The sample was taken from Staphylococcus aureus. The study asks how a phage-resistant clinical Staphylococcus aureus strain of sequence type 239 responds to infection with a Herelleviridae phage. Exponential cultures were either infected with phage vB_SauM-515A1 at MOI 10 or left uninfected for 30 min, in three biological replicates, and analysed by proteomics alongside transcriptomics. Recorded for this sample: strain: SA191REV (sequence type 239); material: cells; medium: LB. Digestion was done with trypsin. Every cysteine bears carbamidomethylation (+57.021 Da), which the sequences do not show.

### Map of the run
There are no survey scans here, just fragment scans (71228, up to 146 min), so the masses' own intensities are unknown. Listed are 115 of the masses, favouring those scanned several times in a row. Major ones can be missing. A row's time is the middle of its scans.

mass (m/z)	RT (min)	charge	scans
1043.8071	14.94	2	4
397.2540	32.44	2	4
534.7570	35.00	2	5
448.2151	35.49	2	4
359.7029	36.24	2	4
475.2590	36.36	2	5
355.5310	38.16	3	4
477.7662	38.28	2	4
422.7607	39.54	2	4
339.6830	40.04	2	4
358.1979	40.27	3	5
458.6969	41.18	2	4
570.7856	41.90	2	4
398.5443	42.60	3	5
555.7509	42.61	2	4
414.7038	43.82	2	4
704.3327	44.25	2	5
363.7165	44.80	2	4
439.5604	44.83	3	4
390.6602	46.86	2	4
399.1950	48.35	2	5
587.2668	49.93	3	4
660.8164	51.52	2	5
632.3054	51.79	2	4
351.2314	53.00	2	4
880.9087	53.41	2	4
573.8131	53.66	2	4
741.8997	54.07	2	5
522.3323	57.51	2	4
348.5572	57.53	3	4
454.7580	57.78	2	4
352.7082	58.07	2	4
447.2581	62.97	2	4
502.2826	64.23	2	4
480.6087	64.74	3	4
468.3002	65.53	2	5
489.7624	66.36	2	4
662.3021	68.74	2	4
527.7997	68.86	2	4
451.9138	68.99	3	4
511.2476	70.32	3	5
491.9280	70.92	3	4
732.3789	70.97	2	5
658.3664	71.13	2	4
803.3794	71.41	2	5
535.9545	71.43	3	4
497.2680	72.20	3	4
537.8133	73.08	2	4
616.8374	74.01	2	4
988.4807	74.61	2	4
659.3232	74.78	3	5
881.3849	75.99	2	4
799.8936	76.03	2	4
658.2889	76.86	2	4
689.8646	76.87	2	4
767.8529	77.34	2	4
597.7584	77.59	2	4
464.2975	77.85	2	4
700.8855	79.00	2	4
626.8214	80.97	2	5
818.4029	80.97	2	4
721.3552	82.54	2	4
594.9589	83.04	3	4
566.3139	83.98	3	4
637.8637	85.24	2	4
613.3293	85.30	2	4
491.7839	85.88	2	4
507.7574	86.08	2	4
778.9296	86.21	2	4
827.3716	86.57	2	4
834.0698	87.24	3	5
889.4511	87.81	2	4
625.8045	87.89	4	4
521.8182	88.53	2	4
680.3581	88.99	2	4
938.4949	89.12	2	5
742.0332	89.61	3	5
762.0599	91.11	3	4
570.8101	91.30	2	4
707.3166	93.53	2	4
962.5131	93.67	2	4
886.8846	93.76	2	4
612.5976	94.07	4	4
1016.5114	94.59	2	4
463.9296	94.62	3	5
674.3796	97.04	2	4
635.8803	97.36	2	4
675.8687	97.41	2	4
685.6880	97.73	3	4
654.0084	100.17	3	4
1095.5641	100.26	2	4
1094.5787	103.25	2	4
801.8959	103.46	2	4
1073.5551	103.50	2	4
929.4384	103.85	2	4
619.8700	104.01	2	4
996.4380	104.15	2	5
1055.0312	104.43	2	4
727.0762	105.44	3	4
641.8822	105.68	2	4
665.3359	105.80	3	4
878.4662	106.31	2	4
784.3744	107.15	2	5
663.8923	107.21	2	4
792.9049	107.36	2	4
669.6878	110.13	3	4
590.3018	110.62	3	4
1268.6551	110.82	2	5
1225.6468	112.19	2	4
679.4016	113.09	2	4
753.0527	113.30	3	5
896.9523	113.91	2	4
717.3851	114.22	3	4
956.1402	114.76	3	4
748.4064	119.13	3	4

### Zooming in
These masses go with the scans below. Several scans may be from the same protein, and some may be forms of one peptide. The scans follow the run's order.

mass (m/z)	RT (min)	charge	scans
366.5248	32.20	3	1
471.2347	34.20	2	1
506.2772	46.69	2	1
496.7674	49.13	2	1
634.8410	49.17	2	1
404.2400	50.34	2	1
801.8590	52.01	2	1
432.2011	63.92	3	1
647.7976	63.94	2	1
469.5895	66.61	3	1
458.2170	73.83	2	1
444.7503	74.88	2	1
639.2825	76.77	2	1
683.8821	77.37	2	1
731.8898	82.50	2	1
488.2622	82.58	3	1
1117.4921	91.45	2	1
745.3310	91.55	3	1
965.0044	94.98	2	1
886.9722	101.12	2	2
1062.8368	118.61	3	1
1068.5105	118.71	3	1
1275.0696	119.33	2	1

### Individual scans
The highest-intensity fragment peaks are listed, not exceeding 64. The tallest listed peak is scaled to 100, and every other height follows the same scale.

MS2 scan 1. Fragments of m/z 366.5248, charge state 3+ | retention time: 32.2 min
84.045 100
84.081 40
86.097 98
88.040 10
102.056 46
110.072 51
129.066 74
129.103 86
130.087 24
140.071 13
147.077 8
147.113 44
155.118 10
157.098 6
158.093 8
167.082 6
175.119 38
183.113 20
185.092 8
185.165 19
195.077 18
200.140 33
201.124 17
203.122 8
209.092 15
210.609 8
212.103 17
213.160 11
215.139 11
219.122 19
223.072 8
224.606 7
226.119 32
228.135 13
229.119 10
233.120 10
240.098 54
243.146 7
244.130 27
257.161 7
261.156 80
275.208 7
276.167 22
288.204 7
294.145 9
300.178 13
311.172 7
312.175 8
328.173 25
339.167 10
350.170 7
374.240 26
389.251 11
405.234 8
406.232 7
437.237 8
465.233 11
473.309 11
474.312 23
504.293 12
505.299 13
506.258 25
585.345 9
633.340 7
Matched peaks: {"84.045": "imm E-H2O", "102.056": "imm E", "110.072": "imm H", "158.093": "y1-NH3", "175.119": "y1", "224.606": "b4-NH3^2", "233.120": "b4^2", "257.161": "y2-NH3", "300.178": "a3", "328.173": "b3", "437.237": "a4", "465.233": "b4", "504.293": "y4", "633.340": "y5"}
Top hit: RGNHEVMVR 0.90

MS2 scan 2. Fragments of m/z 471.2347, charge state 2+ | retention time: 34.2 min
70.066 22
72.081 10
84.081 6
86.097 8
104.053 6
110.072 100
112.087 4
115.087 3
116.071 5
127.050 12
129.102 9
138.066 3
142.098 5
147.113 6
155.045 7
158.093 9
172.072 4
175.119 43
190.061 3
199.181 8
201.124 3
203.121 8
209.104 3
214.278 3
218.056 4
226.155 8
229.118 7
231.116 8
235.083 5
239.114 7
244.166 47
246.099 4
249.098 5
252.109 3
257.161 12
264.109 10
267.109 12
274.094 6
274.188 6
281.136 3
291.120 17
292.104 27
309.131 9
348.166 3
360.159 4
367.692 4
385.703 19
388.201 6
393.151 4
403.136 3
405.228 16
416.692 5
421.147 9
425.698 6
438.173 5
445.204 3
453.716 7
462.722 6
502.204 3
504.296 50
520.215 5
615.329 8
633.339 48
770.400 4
Relative to scan 1, this peptide measures about 156.10 Da lighter. The peaks in common include that scan's y1, y4 and y5. Moved by the same mass: scan 1's b3 to 172.072 (b2 here), b4 to 309.131 (b3 here).
Matched peaks: {"72.081": "imm V", "104.053": "imm M", "110.072": "imm H", "112.087": "imm R-NH3", "155.045": "b2-NH3", "158.093": "y1-NH3", "172.072": "b2", "175.119": "y1", "201.124": "int(EV-CO)", "203.121": "int(VM-CO)", "229.118": "int(EV)", "231.116": "int(VM)", "239.114": "int(HE-CO)", "249.098": "int(HE-H2O)", "252.109": "int(NH)", "257.161": "y2-NH3", "267.109": "int(HE)", "274.188": "y2", "281.136": "a3", "291.120": "b3-H2O", "292.104": "b3-NH3", "309.131": "b3", "360.159": "int(EVM)", "385.703": "y6^2", "388.201": "y3-NH3", "405.228": "y3", "421.147": "b4-NH3", "438.173": "b4", "462.722": "prec-NH3^2", "504.296": "y4", "520.215": "b5-NH3", "615.329": "y5-H2O", "633.339": "y5", "770.400": "y6"}
Top hit: GNHEVMVR 0.99

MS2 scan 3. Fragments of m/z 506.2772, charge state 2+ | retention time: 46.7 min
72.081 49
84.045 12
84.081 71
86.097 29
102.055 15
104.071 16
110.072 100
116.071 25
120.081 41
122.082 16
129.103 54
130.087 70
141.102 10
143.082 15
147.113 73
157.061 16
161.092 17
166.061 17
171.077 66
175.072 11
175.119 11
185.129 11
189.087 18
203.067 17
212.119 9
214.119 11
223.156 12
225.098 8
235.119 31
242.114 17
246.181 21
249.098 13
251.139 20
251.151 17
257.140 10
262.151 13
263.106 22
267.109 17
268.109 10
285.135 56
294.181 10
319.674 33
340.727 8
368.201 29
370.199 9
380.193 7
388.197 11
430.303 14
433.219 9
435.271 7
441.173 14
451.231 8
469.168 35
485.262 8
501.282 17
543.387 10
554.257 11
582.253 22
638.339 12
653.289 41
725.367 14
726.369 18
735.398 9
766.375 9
Matched peaks: {"72.081": "imm V", "84.045": "imm E-H2O", "84.081": "imm K-NH3", "86.097": "imm L/I", "102.055": "imm E", "110.072": "imm H", "129.103": "y1-H2O", "130.087": "y1-NH3", "147.113": "y1", "175.072": "a2", "203.067": "b2", "246.181": "y2", "340.727": "y6^2", "380.193": "int(EHI)", "430.303": "y4", "435.271": "int(HIAL)", "441.173": "a4", "451.231": "int(EHIA)", "469.168": "b4", "543.387": "y5", "554.257": "a5", "582.253": "b5", "653.289": "b6", "766.375": "b7"}
Top hit: SDEHIALVK 0.99

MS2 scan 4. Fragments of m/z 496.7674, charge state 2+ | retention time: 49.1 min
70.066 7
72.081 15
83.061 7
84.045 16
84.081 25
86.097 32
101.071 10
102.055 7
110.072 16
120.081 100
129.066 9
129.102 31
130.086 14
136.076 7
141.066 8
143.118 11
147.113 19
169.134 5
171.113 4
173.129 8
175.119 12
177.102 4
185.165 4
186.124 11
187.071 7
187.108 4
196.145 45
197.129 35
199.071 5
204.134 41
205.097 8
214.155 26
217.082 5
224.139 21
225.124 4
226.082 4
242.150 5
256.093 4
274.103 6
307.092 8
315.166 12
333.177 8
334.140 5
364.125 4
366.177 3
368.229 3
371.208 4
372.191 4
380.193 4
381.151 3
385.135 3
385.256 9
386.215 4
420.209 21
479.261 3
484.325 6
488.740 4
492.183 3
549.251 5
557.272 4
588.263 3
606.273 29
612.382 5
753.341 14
Matched peaks: {"70.066": "imm P", "72.081": "imm V", "84.045": "imm Q-NH3", "86.097": "imm L/I", "101.071": "a1", "110.072": "imm H", "175.119": "y1", "226.082": "b2-H2O", "364.125": "b3-NH3", "368.229": "y3-NH3", "381.151": "b3", "385.256": "y3", "484.325": "y4", "492.183": "b4-NH3", "612.382": "y5"}
Top hit: QDHQVPIR 0.60

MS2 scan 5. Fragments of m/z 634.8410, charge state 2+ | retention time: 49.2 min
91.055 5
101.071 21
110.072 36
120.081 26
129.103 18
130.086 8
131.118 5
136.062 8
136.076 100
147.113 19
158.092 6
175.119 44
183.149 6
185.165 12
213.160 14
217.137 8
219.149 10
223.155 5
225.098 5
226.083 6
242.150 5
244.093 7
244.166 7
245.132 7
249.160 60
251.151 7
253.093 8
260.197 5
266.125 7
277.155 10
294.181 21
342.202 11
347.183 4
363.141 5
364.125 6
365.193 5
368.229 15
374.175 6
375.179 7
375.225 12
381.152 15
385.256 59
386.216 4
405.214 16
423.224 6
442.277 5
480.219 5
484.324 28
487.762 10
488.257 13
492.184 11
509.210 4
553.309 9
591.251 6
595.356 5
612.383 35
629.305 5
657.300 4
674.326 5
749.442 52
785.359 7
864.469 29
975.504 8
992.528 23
Matched peaks: {"101.071": "imm Q", "110.072": "imm H", "136.076": "imm Y", "158.092": "y1-NH3", "175.119": "y1", "225.098": "int(DH-CO)", "242.150": "int(LQ)", "244.093": "int(QD)", "249.160": "a2", "253.093": "int(DH)", "266.125": "int(HQ)", "277.155": "b2", "365.193": "int(HQV)", "368.229": "y3-NH3", "375.225": "y6^2", "381.152": "int(QDH)", "385.256": "y3", "405.214": "b3", "480.219": "int(DHQV)", "484.324": "y4", "487.762": "y8-H2O^2", "488.257": "y8-NH3^2", "509.210": "int(QDHQ)", "553.309": "y9^2", "595.356": "y5-NH3", "612.383": "y5", "629.305": "a5", "657.300": "b5", "749.442": "y6", "785.359": "b6", "864.469": "y7", "975.504": "y8-NH3", "992.528": "y8"}
Top hit: YLQDHQVPIR 0.99

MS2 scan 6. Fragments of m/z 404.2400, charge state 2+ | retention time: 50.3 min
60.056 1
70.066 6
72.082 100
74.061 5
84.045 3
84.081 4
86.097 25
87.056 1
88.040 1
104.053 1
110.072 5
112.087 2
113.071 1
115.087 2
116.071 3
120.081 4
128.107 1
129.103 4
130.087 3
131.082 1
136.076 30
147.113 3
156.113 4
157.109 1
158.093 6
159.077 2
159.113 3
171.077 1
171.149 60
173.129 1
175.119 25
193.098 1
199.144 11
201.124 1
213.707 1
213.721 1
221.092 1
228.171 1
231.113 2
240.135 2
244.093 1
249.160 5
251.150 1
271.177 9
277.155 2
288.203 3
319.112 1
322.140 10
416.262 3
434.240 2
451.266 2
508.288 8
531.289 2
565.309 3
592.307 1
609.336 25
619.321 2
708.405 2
Matched peaks: {"72.082": "imm V", "74.061": "imm T", "86.097": "imm L/I", "112.087": "imm R-NH3", "131.082": "int(TG-CO)", "136.076": "imm Y", "157.109": "y1-H2O", "158.093": "y1-NH3", "159.077": "int(TG)", "171.149": "a2", "173.129": "int(VT-CO)", "175.119": "y1", "193.098": "int(GY-CO)", "199.144": "b2", "201.124": "int(VT)", "221.092": "int(GY)", "249.160": "int(YL-CO)", "271.177": "y2-NH3", "277.155": "int(YL)", "288.203": "y2", "322.140": "int(TGY)", "434.240": "y3-NH3", "451.266": "y3", "508.288": "y4", "592.307": "y5-NH3", "609.336": "y5", "708.405": "y6"}
Top hit: VVTGYLR 0.99

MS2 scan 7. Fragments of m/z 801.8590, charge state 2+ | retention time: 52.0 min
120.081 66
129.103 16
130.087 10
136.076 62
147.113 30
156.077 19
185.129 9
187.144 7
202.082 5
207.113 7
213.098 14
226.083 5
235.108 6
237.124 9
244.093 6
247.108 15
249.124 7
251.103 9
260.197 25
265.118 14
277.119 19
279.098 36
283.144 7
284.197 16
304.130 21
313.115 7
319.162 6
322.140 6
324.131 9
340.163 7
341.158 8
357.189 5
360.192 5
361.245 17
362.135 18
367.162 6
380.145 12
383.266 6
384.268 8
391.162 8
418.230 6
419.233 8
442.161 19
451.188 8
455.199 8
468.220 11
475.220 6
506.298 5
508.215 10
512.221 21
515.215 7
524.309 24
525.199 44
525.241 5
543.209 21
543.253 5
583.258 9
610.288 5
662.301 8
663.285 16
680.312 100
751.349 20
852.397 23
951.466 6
Matched peaks: {"120.081": "imm F", "156.077": "y1", "213.098": "y2", "304.130": "b3-H2O", "322.140": "b3", "324.131": "y3-NH3", "340.163": "int(PAGN)", "341.158": "y3", "391.162": "int(FEN)", "455.199": "y4", "468.220": "int(PAGNQ)", "512.221": "y5", "525.241": "int(PAGNQG)", "583.258": "y6", "663.285": "y7-NH3", "680.312": "y7", "751.349": "y8", "852.397": "y9", "951.466": "y10"}
Top hit: SSFENSVTAPAGNQGH 0.99

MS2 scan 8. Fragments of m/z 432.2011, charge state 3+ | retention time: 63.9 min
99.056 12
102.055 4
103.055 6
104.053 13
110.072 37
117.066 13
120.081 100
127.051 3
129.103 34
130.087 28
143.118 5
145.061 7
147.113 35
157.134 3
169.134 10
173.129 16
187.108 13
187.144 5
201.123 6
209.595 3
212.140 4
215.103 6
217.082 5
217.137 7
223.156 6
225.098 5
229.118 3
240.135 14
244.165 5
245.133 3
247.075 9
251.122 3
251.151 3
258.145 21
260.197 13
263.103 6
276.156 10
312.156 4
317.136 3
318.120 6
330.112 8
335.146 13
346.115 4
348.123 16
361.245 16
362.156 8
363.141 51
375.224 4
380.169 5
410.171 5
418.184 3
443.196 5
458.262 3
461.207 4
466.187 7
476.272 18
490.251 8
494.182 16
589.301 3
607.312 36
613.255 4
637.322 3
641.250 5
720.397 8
Matched peaks: {"102.055": "imm E", "104.053": "imm M", "110.072": "imm H", "120.081": "imm F", "129.103": "y1-H2O", "130.087": "y1-NH3", "147.113": "y1", "187.108": "int(DV-CO)", "201.123": "int(VE-CO)", "215.103": "int(DV)", "225.098": "b2-H2O", "229.118": "int(VE)", "258.145": "y2-H2O", "263.103": "int(FD)", "276.156": "y2", "362.156": "b3-H2O", "363.141": "b3-NH3", "375.224": "y3", "380.169": "b3", "410.171": "int(FFD)", "490.251": "y4", "494.182": "b4-NH3", "637.322": "y5", "641.250": "b5-NH3"}
Top hit: QNHMFFDVEK 0.99

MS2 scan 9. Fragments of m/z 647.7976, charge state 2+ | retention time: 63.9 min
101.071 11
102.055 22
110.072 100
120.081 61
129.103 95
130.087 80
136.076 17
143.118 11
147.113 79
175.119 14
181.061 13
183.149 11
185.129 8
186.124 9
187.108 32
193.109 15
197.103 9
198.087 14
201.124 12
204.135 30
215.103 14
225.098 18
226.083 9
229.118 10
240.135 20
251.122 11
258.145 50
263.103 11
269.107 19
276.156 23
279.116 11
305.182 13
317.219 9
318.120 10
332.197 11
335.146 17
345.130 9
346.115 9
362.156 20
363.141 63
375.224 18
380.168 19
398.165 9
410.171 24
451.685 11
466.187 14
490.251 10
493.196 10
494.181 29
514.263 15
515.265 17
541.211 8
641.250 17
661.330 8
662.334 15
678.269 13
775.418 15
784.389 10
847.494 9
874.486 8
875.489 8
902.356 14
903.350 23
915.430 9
The same neutral mass as scan 8, at another charge and at about the same time. Shared peaks include that scan's b3, y1, y2, y3 and y4.
Matched peaks: {"101.071": "a1", "102.055": "imm E", "110.072": "imm H", "120.081": "imm F", "129.103": "y1-H2O", "130.087": "y1-NH3", "147.113": "y1", "187.108": "int(DV-CO)", "201.124": "int(VE-CO)", "215.103": "int(DV)", "225.098": "b2-H2O", "226.083": "b2-NH3", "229.118": "int(VE)", "251.122": "int(MF-CO)", "258.145": "y2-H2O", "263.103": "int(FD)", "269.107": "int(HM)", "276.156": "y2", "279.116": "int(MF)", "362.156": "b3-H2O", "363.141": "b3-NH3", "375.224": "y3", "380.168": "b3", "410.171": "int(FFD)", "451.685": "b7-H2O^2", "490.251": "y4", "493.196": "b4-H2O", "494.181": "b4-NH3", "541.211": "int(MFFD)", "641.250": "b5-NH3", "784.389": "y6", "902.356": "b7-H2O", "903.350": "b7-NH3", "915.430": "y7"}
Top hit: QNHMFFDVEK 0.99

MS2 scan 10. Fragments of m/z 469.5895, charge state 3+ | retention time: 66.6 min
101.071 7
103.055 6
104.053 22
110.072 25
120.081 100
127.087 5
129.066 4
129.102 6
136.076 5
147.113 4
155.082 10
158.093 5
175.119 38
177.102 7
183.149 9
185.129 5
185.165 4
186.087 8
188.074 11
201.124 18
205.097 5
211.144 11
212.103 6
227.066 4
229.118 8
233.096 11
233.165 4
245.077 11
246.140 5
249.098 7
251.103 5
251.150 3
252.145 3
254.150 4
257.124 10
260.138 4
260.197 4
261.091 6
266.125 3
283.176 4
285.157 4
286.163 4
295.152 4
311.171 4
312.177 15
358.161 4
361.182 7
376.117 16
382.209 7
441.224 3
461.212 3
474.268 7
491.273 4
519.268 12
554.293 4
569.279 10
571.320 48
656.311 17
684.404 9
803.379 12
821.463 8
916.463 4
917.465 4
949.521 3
Matched peaks: {"101.071": "imm Q", "110.072": "imm H", "120.081": "imm F", "127.087": "int(GP-CO)", "155.082": "int(GP)", "158.093": "y1-NH3", "175.119": "y1", "177.102": "a2", "183.149": "int(LP-CO)", "185.129": "int(LA)", "205.097": "b2", "211.144": "int(LP)", "212.103": "int(GPG)", "251.150": "int(HL)", "254.150": "int(PGV)", "266.125": "int(QH)", "285.157": "int(GVQ)", "286.163": "y5^2", "311.171": "int(GPGV)", "361.182": "y3", "382.209": "int(PGVQ)", "474.268": "y4", "519.268": "int(PGVQH)", "554.293": "y5-NH3", "571.320": "y5", "684.404": "y6", "821.463": "y7", "916.463": "b9-NH3", "917.465": "b9-NH3+i", "949.521": "y8"}
Top hit: FGPGVQHLPLADR 0.99

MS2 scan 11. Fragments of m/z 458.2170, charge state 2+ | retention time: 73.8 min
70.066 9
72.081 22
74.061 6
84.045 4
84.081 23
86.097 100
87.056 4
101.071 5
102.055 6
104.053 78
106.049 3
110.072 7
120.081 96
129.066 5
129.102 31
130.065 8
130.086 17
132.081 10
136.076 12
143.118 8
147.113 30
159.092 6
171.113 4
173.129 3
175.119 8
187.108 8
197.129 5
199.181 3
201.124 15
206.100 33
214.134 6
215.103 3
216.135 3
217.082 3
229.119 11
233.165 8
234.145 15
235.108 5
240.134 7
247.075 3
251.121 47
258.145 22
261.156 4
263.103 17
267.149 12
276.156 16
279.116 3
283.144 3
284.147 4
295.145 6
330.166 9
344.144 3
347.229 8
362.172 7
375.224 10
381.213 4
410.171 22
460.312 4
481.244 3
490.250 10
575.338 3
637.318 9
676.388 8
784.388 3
Relative to scan 9, the neutral mass is about 379.16 Da lighter. Shared peaks include scan 9's y1, y2, y3, y4 and y6.
Matched peaks: {"72.081": "imm V", "84.045": "imm E-H2O", "84.081": "imm K-NH3", "102.055": "imm E", "104.053": "imm M", "120.081": "imm F", "129.102": "y1-H2O", "130.086": "y1-NH3", "147.113": "y1", "187.108": "int(DV-CO)", "201.124": "int(VE-CO)", "215.103": "int(DV)", "229.119": "int(VE)", "235.108": "int(FD-CO)", "251.121": "a2", "258.145": "y2-H2O", "263.103": "int(FD)", "267.149": "int(FF-CO)", "276.156": "y2", "279.116": "b2", "295.145": "int(FF)", "344.144": "int(DVE)", "362.172": "int(FDV)", "375.224": "y3", "410.171": "int(FFD)", "490.250": "y4", "637.318": "y5", "784.388": "y6"}
Top hit: MFFDVEK 0.99

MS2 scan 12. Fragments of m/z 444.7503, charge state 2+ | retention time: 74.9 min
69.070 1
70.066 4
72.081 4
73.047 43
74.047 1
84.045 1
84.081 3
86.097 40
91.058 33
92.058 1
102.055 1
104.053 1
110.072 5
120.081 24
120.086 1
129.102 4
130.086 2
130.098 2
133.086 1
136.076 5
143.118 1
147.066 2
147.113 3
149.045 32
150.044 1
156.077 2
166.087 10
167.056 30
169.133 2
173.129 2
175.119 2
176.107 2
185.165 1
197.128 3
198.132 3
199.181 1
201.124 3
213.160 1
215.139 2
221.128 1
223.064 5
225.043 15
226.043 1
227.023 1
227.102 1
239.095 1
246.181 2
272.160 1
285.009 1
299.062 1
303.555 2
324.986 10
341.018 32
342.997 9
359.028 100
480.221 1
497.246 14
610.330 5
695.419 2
Matched peaks: {"70.066": "imm P", "84.045": "imm Q-NH3", "86.097": "imm L/I", "120.081": "imm F", "166.087": "y1", "480.221": "b4-NH3", "497.246": "b4", "610.330": "b5"}
Top hit: RPQDLIF 0.30

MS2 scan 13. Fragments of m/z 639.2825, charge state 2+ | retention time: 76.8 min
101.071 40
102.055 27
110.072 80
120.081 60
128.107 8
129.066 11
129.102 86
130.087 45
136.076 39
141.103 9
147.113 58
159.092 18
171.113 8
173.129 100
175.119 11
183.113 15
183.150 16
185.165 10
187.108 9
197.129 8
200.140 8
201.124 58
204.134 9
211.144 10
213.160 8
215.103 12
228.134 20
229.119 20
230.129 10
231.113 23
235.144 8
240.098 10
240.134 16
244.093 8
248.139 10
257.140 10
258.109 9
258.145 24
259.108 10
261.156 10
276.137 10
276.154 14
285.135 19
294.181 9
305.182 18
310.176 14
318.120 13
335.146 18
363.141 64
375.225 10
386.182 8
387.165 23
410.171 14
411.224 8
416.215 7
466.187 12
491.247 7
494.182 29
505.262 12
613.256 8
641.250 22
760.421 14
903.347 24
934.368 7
Relative to scan 9, the neutral mass is about 17.03 Da lighter. Shared peaks include that scan's y1, y2 and y3. Shifted by that mass: that scan's b3 to 363.141.
Matched peaks: {"101.071": "imm Q", "102.055": "imm E", "110.072": "imm H", "120.081": "imm F", "129.102": "y1-H2O", "130.087": "y1-NH3", "147.113": "y1", "258.145": "y2-H2O", "276.154": "y2", "335.146": "a3", "363.141": "b3", "375.225": "y3", "410.171": "int(FFD)", "466.187": "a4", "494.182": "b4", "613.256": "a5", "641.250": "b5", "903.347": "b7"}
Top hit: [-17.0265]-QNHMFFDVEK 0.99

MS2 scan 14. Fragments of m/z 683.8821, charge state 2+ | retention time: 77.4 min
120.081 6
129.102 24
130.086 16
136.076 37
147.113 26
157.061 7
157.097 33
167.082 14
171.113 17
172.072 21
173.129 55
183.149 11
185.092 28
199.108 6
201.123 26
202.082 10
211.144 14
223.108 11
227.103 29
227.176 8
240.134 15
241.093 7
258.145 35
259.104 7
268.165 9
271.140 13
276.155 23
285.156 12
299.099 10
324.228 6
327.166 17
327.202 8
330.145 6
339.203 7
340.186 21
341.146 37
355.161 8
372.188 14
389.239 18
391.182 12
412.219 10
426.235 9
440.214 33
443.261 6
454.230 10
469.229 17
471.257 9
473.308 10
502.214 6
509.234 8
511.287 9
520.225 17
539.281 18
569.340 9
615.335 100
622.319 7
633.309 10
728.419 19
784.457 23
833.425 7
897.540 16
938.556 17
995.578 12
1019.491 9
Matched peaks: {"129.102": "y1-H2O", "130.086": "y1-NH3", "147.113": "y1", "171.113": "b2", "241.093": "int(GNS-H2O)", "258.145": "y2-H2O", "259.104": "int(GNS)", "268.165": "int(GPL)", "276.155": "y2", "285.156": "b3", "324.228": "int(PLL)", "340.186": "int(LPE)", "355.161": "b4-NH3", "372.188": "b4", "389.239": "y3", "469.229": "int(PEIE)", "509.234": "b6-NH3", "615.335": "y5", "622.319": "b7-NH3", "728.419": "y6", "938.556": "y8", "995.578": "y9"}
Top hit: IGNSGPLLPEIEK 0.99

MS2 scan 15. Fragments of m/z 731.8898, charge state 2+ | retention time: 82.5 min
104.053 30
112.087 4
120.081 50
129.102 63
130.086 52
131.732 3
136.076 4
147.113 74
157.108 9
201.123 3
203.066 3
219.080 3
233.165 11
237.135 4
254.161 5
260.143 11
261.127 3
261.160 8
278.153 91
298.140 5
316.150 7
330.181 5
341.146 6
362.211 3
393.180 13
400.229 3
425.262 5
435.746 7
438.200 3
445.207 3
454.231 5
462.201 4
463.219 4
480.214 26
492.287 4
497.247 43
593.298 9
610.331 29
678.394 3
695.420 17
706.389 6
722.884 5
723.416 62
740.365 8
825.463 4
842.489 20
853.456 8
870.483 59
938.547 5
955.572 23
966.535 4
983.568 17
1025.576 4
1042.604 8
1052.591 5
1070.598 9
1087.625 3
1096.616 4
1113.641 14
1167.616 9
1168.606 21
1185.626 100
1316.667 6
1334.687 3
Matched peaks: {"104.053": "imm M", "112.087": "imm R-NH3", "120.081": "imm F", "129.102": "y1-H2O", "130.086": "y1-NH3", "147.113": "y1", "201.123": "int(LS)", "203.066": "int(SD)", "233.165": "int(IF-CO)", "237.135": "b2-NH3", "254.161": "b2", "260.143": "y2-H2O", "261.127": "y2-NH3", "261.160": "int(IF)", "278.153": "y2", "298.140": "int(LSD-H2O)", "316.150": "int(LSD)", "341.146": "int(PQD)", "362.211": "b6^2", "393.180": "y3", "435.746": "b7^2", "454.231": "int(PQDL)", "462.201": "y4-H2O", "463.219": "int(FLSD)", "480.214": "y4", "492.287": "b8^2", "497.247": "b4", "593.298": "y5", "610.331": "b5", "695.420": "a6", "706.389": "b6-NH3", "722.884": "prec-H2O^2", "723.416": "b6", "740.365": "y6", "842.489": "a7", "853.456": "y7", "870.483": "b7", "955.572": "a8", "966.535": "y8", "983.568": "b8", "1042.604": "a9", "1052.591": "b9-H2O", "1070.598": "b9", "1167.616": "b10-H2O", "1168.606": "b10-NH3", "1185.626": "b10", "1316.667": "b11"}
Top hit: RPQDLIFLSDMK 0.99

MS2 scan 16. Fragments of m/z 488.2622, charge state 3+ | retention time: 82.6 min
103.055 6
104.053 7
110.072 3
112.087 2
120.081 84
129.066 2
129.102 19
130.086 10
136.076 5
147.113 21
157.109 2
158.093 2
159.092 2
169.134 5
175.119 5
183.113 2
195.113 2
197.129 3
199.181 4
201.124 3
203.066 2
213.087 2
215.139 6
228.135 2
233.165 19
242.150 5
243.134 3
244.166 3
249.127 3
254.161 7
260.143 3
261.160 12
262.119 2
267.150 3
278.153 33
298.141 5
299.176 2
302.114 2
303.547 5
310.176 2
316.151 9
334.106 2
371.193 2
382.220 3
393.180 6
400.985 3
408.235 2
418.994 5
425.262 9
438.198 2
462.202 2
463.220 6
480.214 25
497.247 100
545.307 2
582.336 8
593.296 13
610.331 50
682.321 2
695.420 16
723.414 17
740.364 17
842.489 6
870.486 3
Same neutral mass as scan 15, in a different charge state and at about the same time. Shared peaks include that scan's b6, b7, y1, y2, y3, y4, y5 and y6.
Matched peaks: {"104.053": "imm M", "112.087": "imm R-NH3", "120.081": "imm F", "129.102": "y1-H2O", "130.086": "y1-NH3", "147.113": "y1", "183.113": "int(LS-H2O)", "201.124": "int(LS)", "203.066": "int(SD)", "233.165": "int(IF-CO)", "249.127": "b4^2", "254.161": "b2", "260.143": "y2-H2O", "261.160": "int(IF)", "278.153": "y2", "298.141": "int(LSD-H2O)", "316.151": "int(LSD)", "334.106": "int(SDM)", "382.220": "b3", "393.180": "y3", "462.202": "y4-H2O", "463.220": "int(FLSD)", "480.214": "y4", "497.247": "b4", "582.336": "a5", "593.296": "y5", "610.331": "b5", "695.420": "a6", "723.414": "b6", "740.364": "y6", "842.489": "a7", "870.486": "b7"}
Top hit: RPQDLIFLSDMK 0.99

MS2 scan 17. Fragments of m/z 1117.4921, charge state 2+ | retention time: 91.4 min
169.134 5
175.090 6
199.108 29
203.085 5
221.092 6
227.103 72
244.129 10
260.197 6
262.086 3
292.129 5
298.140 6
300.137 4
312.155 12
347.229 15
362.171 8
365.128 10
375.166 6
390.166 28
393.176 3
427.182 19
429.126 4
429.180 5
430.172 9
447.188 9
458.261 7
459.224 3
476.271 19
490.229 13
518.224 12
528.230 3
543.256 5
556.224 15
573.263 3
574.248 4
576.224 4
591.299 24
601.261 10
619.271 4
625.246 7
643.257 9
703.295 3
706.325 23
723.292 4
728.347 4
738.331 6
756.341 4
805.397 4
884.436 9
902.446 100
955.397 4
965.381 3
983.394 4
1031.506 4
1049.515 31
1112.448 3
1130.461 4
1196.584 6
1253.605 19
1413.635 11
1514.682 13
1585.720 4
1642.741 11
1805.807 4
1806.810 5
Matched peaks: {"175.090": "a2", "199.108": "int(PE-CO)", "203.085": "b2", "221.092": "int(YG)", "227.103": "int(PE)", "260.197": "y2", "262.086": "int(TC)", "292.129": "int(YGA)", "298.140": "int(APE)", "300.137": "b3", "312.155": "int(PVD)", "347.229": "y3", "365.128": "int(CGF)", "390.166": "int(PEY)", "393.176": "int(YGAT)", "427.182": "int(PVDD)", "429.180": "b4", "447.188": "int(PEYG)", "458.261": "y4-H2O", "459.224": "int(FPVD)", "476.271": "y4", "518.224": "int(PEYGA)", "556.224": "int(PVDDE)", "591.299": "y5", "619.271": "int(PEYGAT)", "643.257": "int(PVDDES)", "706.325": "y6", "805.397": "y7", "884.436": "y8-H2O", "902.446": "y8", "1031.506": "y9-H2O", "1049.515": "y9", "1196.584": "y10", "1253.605": "y11", "1413.635": "y12", "1514.682": "y13", "1585.720": "y14", "1642.741": "y15", "1805.807": "y16", "1806.810": "y16+i"}
Top hit: MAPEYGATCGFFPVDDESLK 0.99

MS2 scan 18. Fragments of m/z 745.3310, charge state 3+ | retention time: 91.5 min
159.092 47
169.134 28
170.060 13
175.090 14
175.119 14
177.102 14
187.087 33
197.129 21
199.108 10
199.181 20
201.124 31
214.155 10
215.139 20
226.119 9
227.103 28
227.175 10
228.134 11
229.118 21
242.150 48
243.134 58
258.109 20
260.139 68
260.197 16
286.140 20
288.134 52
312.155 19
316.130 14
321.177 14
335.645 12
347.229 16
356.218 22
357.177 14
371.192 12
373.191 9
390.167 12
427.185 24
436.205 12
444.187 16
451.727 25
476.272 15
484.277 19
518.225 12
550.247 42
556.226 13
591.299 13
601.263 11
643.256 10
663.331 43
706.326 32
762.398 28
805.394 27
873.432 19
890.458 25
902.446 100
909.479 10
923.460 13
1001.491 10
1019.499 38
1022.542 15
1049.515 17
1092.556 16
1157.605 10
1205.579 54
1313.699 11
Same neutral mass as scan 17, in a different charge state and at about the same time. Recurring here: scan 17's y2, y3, y4, y5, y6, y7, y8 and y9.
Matched peaks: {"175.090": "a2", "260.197": "y2", "347.229": "y3", "451.727": "y8^2", "476.272": "y4", "591.299": "y5", "706.326": "y6", "805.394": "y7", "902.446": "y8", "1049.515": "y9"}
Top hit: MAPEYGATCGFFPVDDESLK 0.90

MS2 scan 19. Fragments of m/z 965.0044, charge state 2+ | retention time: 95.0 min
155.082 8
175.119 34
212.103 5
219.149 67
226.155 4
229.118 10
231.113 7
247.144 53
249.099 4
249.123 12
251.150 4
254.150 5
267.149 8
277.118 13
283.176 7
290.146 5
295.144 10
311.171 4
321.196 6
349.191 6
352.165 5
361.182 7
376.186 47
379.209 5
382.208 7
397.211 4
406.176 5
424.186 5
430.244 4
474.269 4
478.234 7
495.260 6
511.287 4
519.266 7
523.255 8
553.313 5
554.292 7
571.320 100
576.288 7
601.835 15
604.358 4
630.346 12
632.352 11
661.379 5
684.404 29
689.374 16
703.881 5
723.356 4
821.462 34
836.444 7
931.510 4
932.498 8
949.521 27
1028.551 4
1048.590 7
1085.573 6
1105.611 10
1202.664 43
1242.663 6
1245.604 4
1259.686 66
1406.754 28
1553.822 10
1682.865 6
Relative to scan 10, the neutral mass is about 522.25 Da heavier. Recurring here: that scan's y1, y3, y4, y5, y6, y7 and y8.
Matched peaks: {"155.082": "int(GP)", "175.119": "y1", "212.103": "int(GPG)", "219.149": "a2", "229.118": "int(VE)", "247.144": "b2", "249.123": "int(EF-CO)", "251.150": "int(HL)", "254.150": "int(PGV)", "267.149": "int(FF-CO)", "277.118": "int(EF)", "290.146": "y2", "295.144": "int(FF)", "311.171": "int(GPGV)", "352.165": "int(FFG)", "361.182": "y3", "376.186": "b3", "379.209": "int(QHL)", "382.208": "int(PGVQ)", "397.211": "int(PLAD)", "406.176": "int(EFF-H2O)", "424.186": "int(EFF)", "474.269": "y4", "495.260": "a4", "519.266": "int(PGVQH)", "523.255": "b4", "553.313": "y10^2", "554.292": "y5-NH3", "571.320": "y5", "601.835": "y11^2", "630.346": "y12^2", "632.352": "int(PGVQHL)", "684.404": "y6", "703.881": "y13^2", "821.462": "y7", "931.510": "y8-H2O", "932.498": "y8-NH3", "949.521": "y8", "1048.590": "y9", "1105.611": "y10", "1202.664": "y11", "1242.663": "y12-NH3", "1245.604": "b11", "1259.686": "y12", "1406.754": "y13", "1553.822": "y14", "1682.865": "y15"}
Top hit: FVEFFGPGVQHLPLADR 0.99

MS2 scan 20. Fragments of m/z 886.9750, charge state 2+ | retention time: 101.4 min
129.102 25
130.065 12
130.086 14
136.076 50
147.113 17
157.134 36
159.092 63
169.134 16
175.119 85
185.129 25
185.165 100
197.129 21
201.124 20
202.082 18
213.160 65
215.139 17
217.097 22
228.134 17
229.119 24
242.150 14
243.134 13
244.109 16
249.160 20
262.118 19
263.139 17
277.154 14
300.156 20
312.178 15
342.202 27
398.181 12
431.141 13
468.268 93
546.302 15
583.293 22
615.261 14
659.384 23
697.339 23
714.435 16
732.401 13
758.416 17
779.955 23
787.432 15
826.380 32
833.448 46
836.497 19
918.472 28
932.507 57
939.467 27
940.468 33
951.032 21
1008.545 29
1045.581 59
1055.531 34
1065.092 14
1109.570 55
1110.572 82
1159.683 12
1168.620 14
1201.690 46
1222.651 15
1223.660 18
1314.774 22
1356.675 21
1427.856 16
Matched peaks: {"157.134": "a2", "175.119": "y1", "185.129": "b2", "300.156": "int(IAD)", "342.202": "int(DLL)", "431.141": "int(ADED)", "546.302": "y5", "615.261": "b6", "732.401": "y7", "833.448": "y8", "932.507": "y9", "1110.572": "b11-H2O"}
Top hit: AIADEDLLVTSVLSGNR 0.99

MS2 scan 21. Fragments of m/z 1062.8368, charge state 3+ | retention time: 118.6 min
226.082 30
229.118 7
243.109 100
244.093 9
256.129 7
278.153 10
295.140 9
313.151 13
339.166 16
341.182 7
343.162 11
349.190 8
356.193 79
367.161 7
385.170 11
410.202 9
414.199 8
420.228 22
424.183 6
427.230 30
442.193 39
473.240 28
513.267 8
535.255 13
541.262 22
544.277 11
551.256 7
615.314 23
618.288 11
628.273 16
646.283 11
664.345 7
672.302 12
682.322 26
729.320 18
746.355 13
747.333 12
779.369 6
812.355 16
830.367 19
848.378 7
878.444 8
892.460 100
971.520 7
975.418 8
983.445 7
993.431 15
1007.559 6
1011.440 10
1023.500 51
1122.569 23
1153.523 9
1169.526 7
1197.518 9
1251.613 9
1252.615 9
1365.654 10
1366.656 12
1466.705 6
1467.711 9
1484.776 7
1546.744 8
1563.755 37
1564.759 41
Matched peaks: {"226.082": "b2-NH3", "229.118": "int(EV)", "243.109": "b2", "244.093": "int(NE)", "256.129": "int(PGT)", "278.153": "y2", "295.140": "int(PTN-H2O)", "313.151": "int(PTN)", "339.166": "b3-NH3", "343.162": "int(NEV)", "349.190": "y3", "356.193": "b3", "385.170": "int(PGTE)", "410.202": "b4-NH3", "420.228": "y4", "427.230": "b4", "442.193": "int(PTNE)", "473.240": "int(PIFD)", "535.255": "y5", "541.262": "int(PTNEV)", "544.277": "int(PIFDA)", "615.314": "int(PIFDAA)", "664.345": "b7-H2O", "672.302": "int(PTNEVM)", "682.322": "y6", "892.460": "y8", "1023.500": "y9", "1122.569": "y10", "1251.613": "y11", "1252.615": "y11+i", "1365.654": "y12", "1366.656": "y12+i", "1466.705": "y13", "1467.711": "y13+i", "1563.755": "y14", "1564.759": "y14+i"}
Top hit: NQLAPGTEGGFTTYWPTNEVMPIFDAAMK 0.99

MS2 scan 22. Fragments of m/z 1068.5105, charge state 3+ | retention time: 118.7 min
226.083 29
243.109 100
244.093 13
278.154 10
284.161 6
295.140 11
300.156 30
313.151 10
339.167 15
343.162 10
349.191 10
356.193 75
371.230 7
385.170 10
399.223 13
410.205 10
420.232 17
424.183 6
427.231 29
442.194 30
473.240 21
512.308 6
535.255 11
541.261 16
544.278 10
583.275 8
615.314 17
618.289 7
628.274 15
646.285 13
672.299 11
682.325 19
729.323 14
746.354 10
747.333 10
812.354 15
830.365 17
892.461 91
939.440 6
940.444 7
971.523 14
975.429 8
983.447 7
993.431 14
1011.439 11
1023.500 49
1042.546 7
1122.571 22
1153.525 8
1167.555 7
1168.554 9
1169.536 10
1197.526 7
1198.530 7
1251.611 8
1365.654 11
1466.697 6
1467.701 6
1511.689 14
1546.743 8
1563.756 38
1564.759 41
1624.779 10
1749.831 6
Matched peaks: {"226.083": "b2-NH3", "243.109": "b2", "244.093": "int(NE)", "278.154": "y2", "295.140": "int(PTN-H2O)", "313.151": "int(PTN)", "339.167": "b3-NH3", "343.162": "int(NEV)", "349.191": "y3", "356.193": "b3", "410.205": "b4-NH3", "420.232": "y4", "427.231": "b4", "442.194": "int(PTNE)", "473.240": "int(PIFD)", "535.255": "y5", "541.261": "int(PTNEV)", "544.278": "int(PIFDA)", "615.314": "int(PIFDAA)", "672.299": "int(PTNEVM)", "682.325": "y6", "892.461": "y8", "1023.500": "y9", "1122.571": "y10", "1251.611": "y11", "1365.654": "y12", "1466.697": "y13", "1467.701": "y13+i", "1546.743": "y14-NH3", "1563.756": "y14", "1564.759": "y14+i", "1749.831": "y15"}
Top hit: NQLAP[+15.9949]GTEGGFTTYWPTNEVMPIFDAAMK selected as M+1 0.80; NQLAPGTEGGFTTYW[+15.9949]PTNEVMPIFDAAMK selected as M+1 0.10

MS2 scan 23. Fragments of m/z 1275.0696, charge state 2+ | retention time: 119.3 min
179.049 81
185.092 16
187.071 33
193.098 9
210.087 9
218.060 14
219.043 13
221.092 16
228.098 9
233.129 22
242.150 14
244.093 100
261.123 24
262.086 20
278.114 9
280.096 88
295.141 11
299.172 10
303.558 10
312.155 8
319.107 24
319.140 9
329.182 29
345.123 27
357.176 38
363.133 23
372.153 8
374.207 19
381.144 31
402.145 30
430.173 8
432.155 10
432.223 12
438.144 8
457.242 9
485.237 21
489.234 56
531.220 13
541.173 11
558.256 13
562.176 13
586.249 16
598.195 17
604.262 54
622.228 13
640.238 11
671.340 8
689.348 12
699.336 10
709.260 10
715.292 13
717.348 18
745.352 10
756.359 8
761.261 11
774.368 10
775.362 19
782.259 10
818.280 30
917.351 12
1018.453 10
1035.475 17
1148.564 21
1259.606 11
Matched peaks: {"179.049": "y1", "187.071": "b2", "193.098": "int(GY-CO)", "218.060": "int(GC)", "221.092": "int(GY)", "233.129": "int(PY-CO)", "242.150": "int(LQ)", "244.093": "b3", "261.123": "int(PY)", "262.086": "y2-H2O", "278.114": "int(GYG)", "280.096": "y2", "299.172": "int(GLQ)", "319.107": "int(GCT)", "319.140": "int(GFN)", "329.182": "a4", "357.176": "b4", "363.133": "y3-H2O", "374.207": "int(PYL)", "381.144": "y3", "432.223": "int(LGFN)", "438.144": "int(GYGC)", "457.242": "a5", "485.237": "b5", "489.234": "int(PYLD)", "541.173": "y4", "598.195": "y5", "604.262": "int(PYLDD)", "717.348": "int(PYLDDL)", "745.352": "b7", "761.261": "y6", "818.280": "y7", "917.351": "y8"}
Top hit: DAGLQPYLDDLGFNLVGYGCTTC 0.99

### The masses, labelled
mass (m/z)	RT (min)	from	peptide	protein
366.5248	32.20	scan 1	RGNHEVMVR	acnA
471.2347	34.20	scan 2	GNHEVMVR	acnA
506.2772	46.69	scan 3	SDEHIALVK	acnA
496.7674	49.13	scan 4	QDHQVPIR (uncertain)	acnA, if the peptide is right
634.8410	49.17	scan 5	YLQDHQVPIR	acnA
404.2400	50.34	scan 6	VVTGYLR	acnA
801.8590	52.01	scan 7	SSFENSVTAPAGNQGH	acnA
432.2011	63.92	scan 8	QNHMFFDVEK	acnA
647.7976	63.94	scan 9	QNHMFFDVEK	acnA
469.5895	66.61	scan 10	FGPGVQHLPLADR	acnA
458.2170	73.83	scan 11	MFFDVEK	acnA
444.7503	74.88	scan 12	RPQDLIF (only a guess)	acnA, if the peptide is right
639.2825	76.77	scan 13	[-17.0265]-QNHMFFDVEK	acnA
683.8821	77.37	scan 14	IGNSGPLLPEIEK	acnA
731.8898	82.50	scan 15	RPQDLIFLSDMK	acnA
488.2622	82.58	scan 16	RPQDLIFLSDMK	acnA
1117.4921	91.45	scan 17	MAPEYGATCGFFPVDDESLK	acnA
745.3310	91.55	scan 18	MAPEYGATCGFFPVDDESLK	acnA
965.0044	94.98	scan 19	FVEFFGPGVQHLPLADR	acnA
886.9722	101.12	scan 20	AIADEDLLVTSVLSGNR	acnA
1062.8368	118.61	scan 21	NQLAPGTEGGFTTYWPTNEVMPIFDAAMK	acnA
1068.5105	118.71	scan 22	NQLAP[+15.9949]GTEGGFTTYWPTNEVMPIFDAAMK selected as M+1 (site uncertain)	acnA
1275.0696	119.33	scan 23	DAGLQPYLDDLGFNLVGYGCTTC	acnA

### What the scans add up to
- Scans 1, 2, 3, 5, 6, 7, 8, 9, 10, 11, 13, 14, 15, 16, 17, 18, 19, 20, 21, 22 and 23: 16 peptides of Aconitate hydratase A (acnA, P63433). These scans cover residues 284-300, 306-325, 333-341, 346-355, 380-407, 483-542, 701-710, 719-727 and 737-765 of its 901 residues. Scans 4 and 12 may belong here too.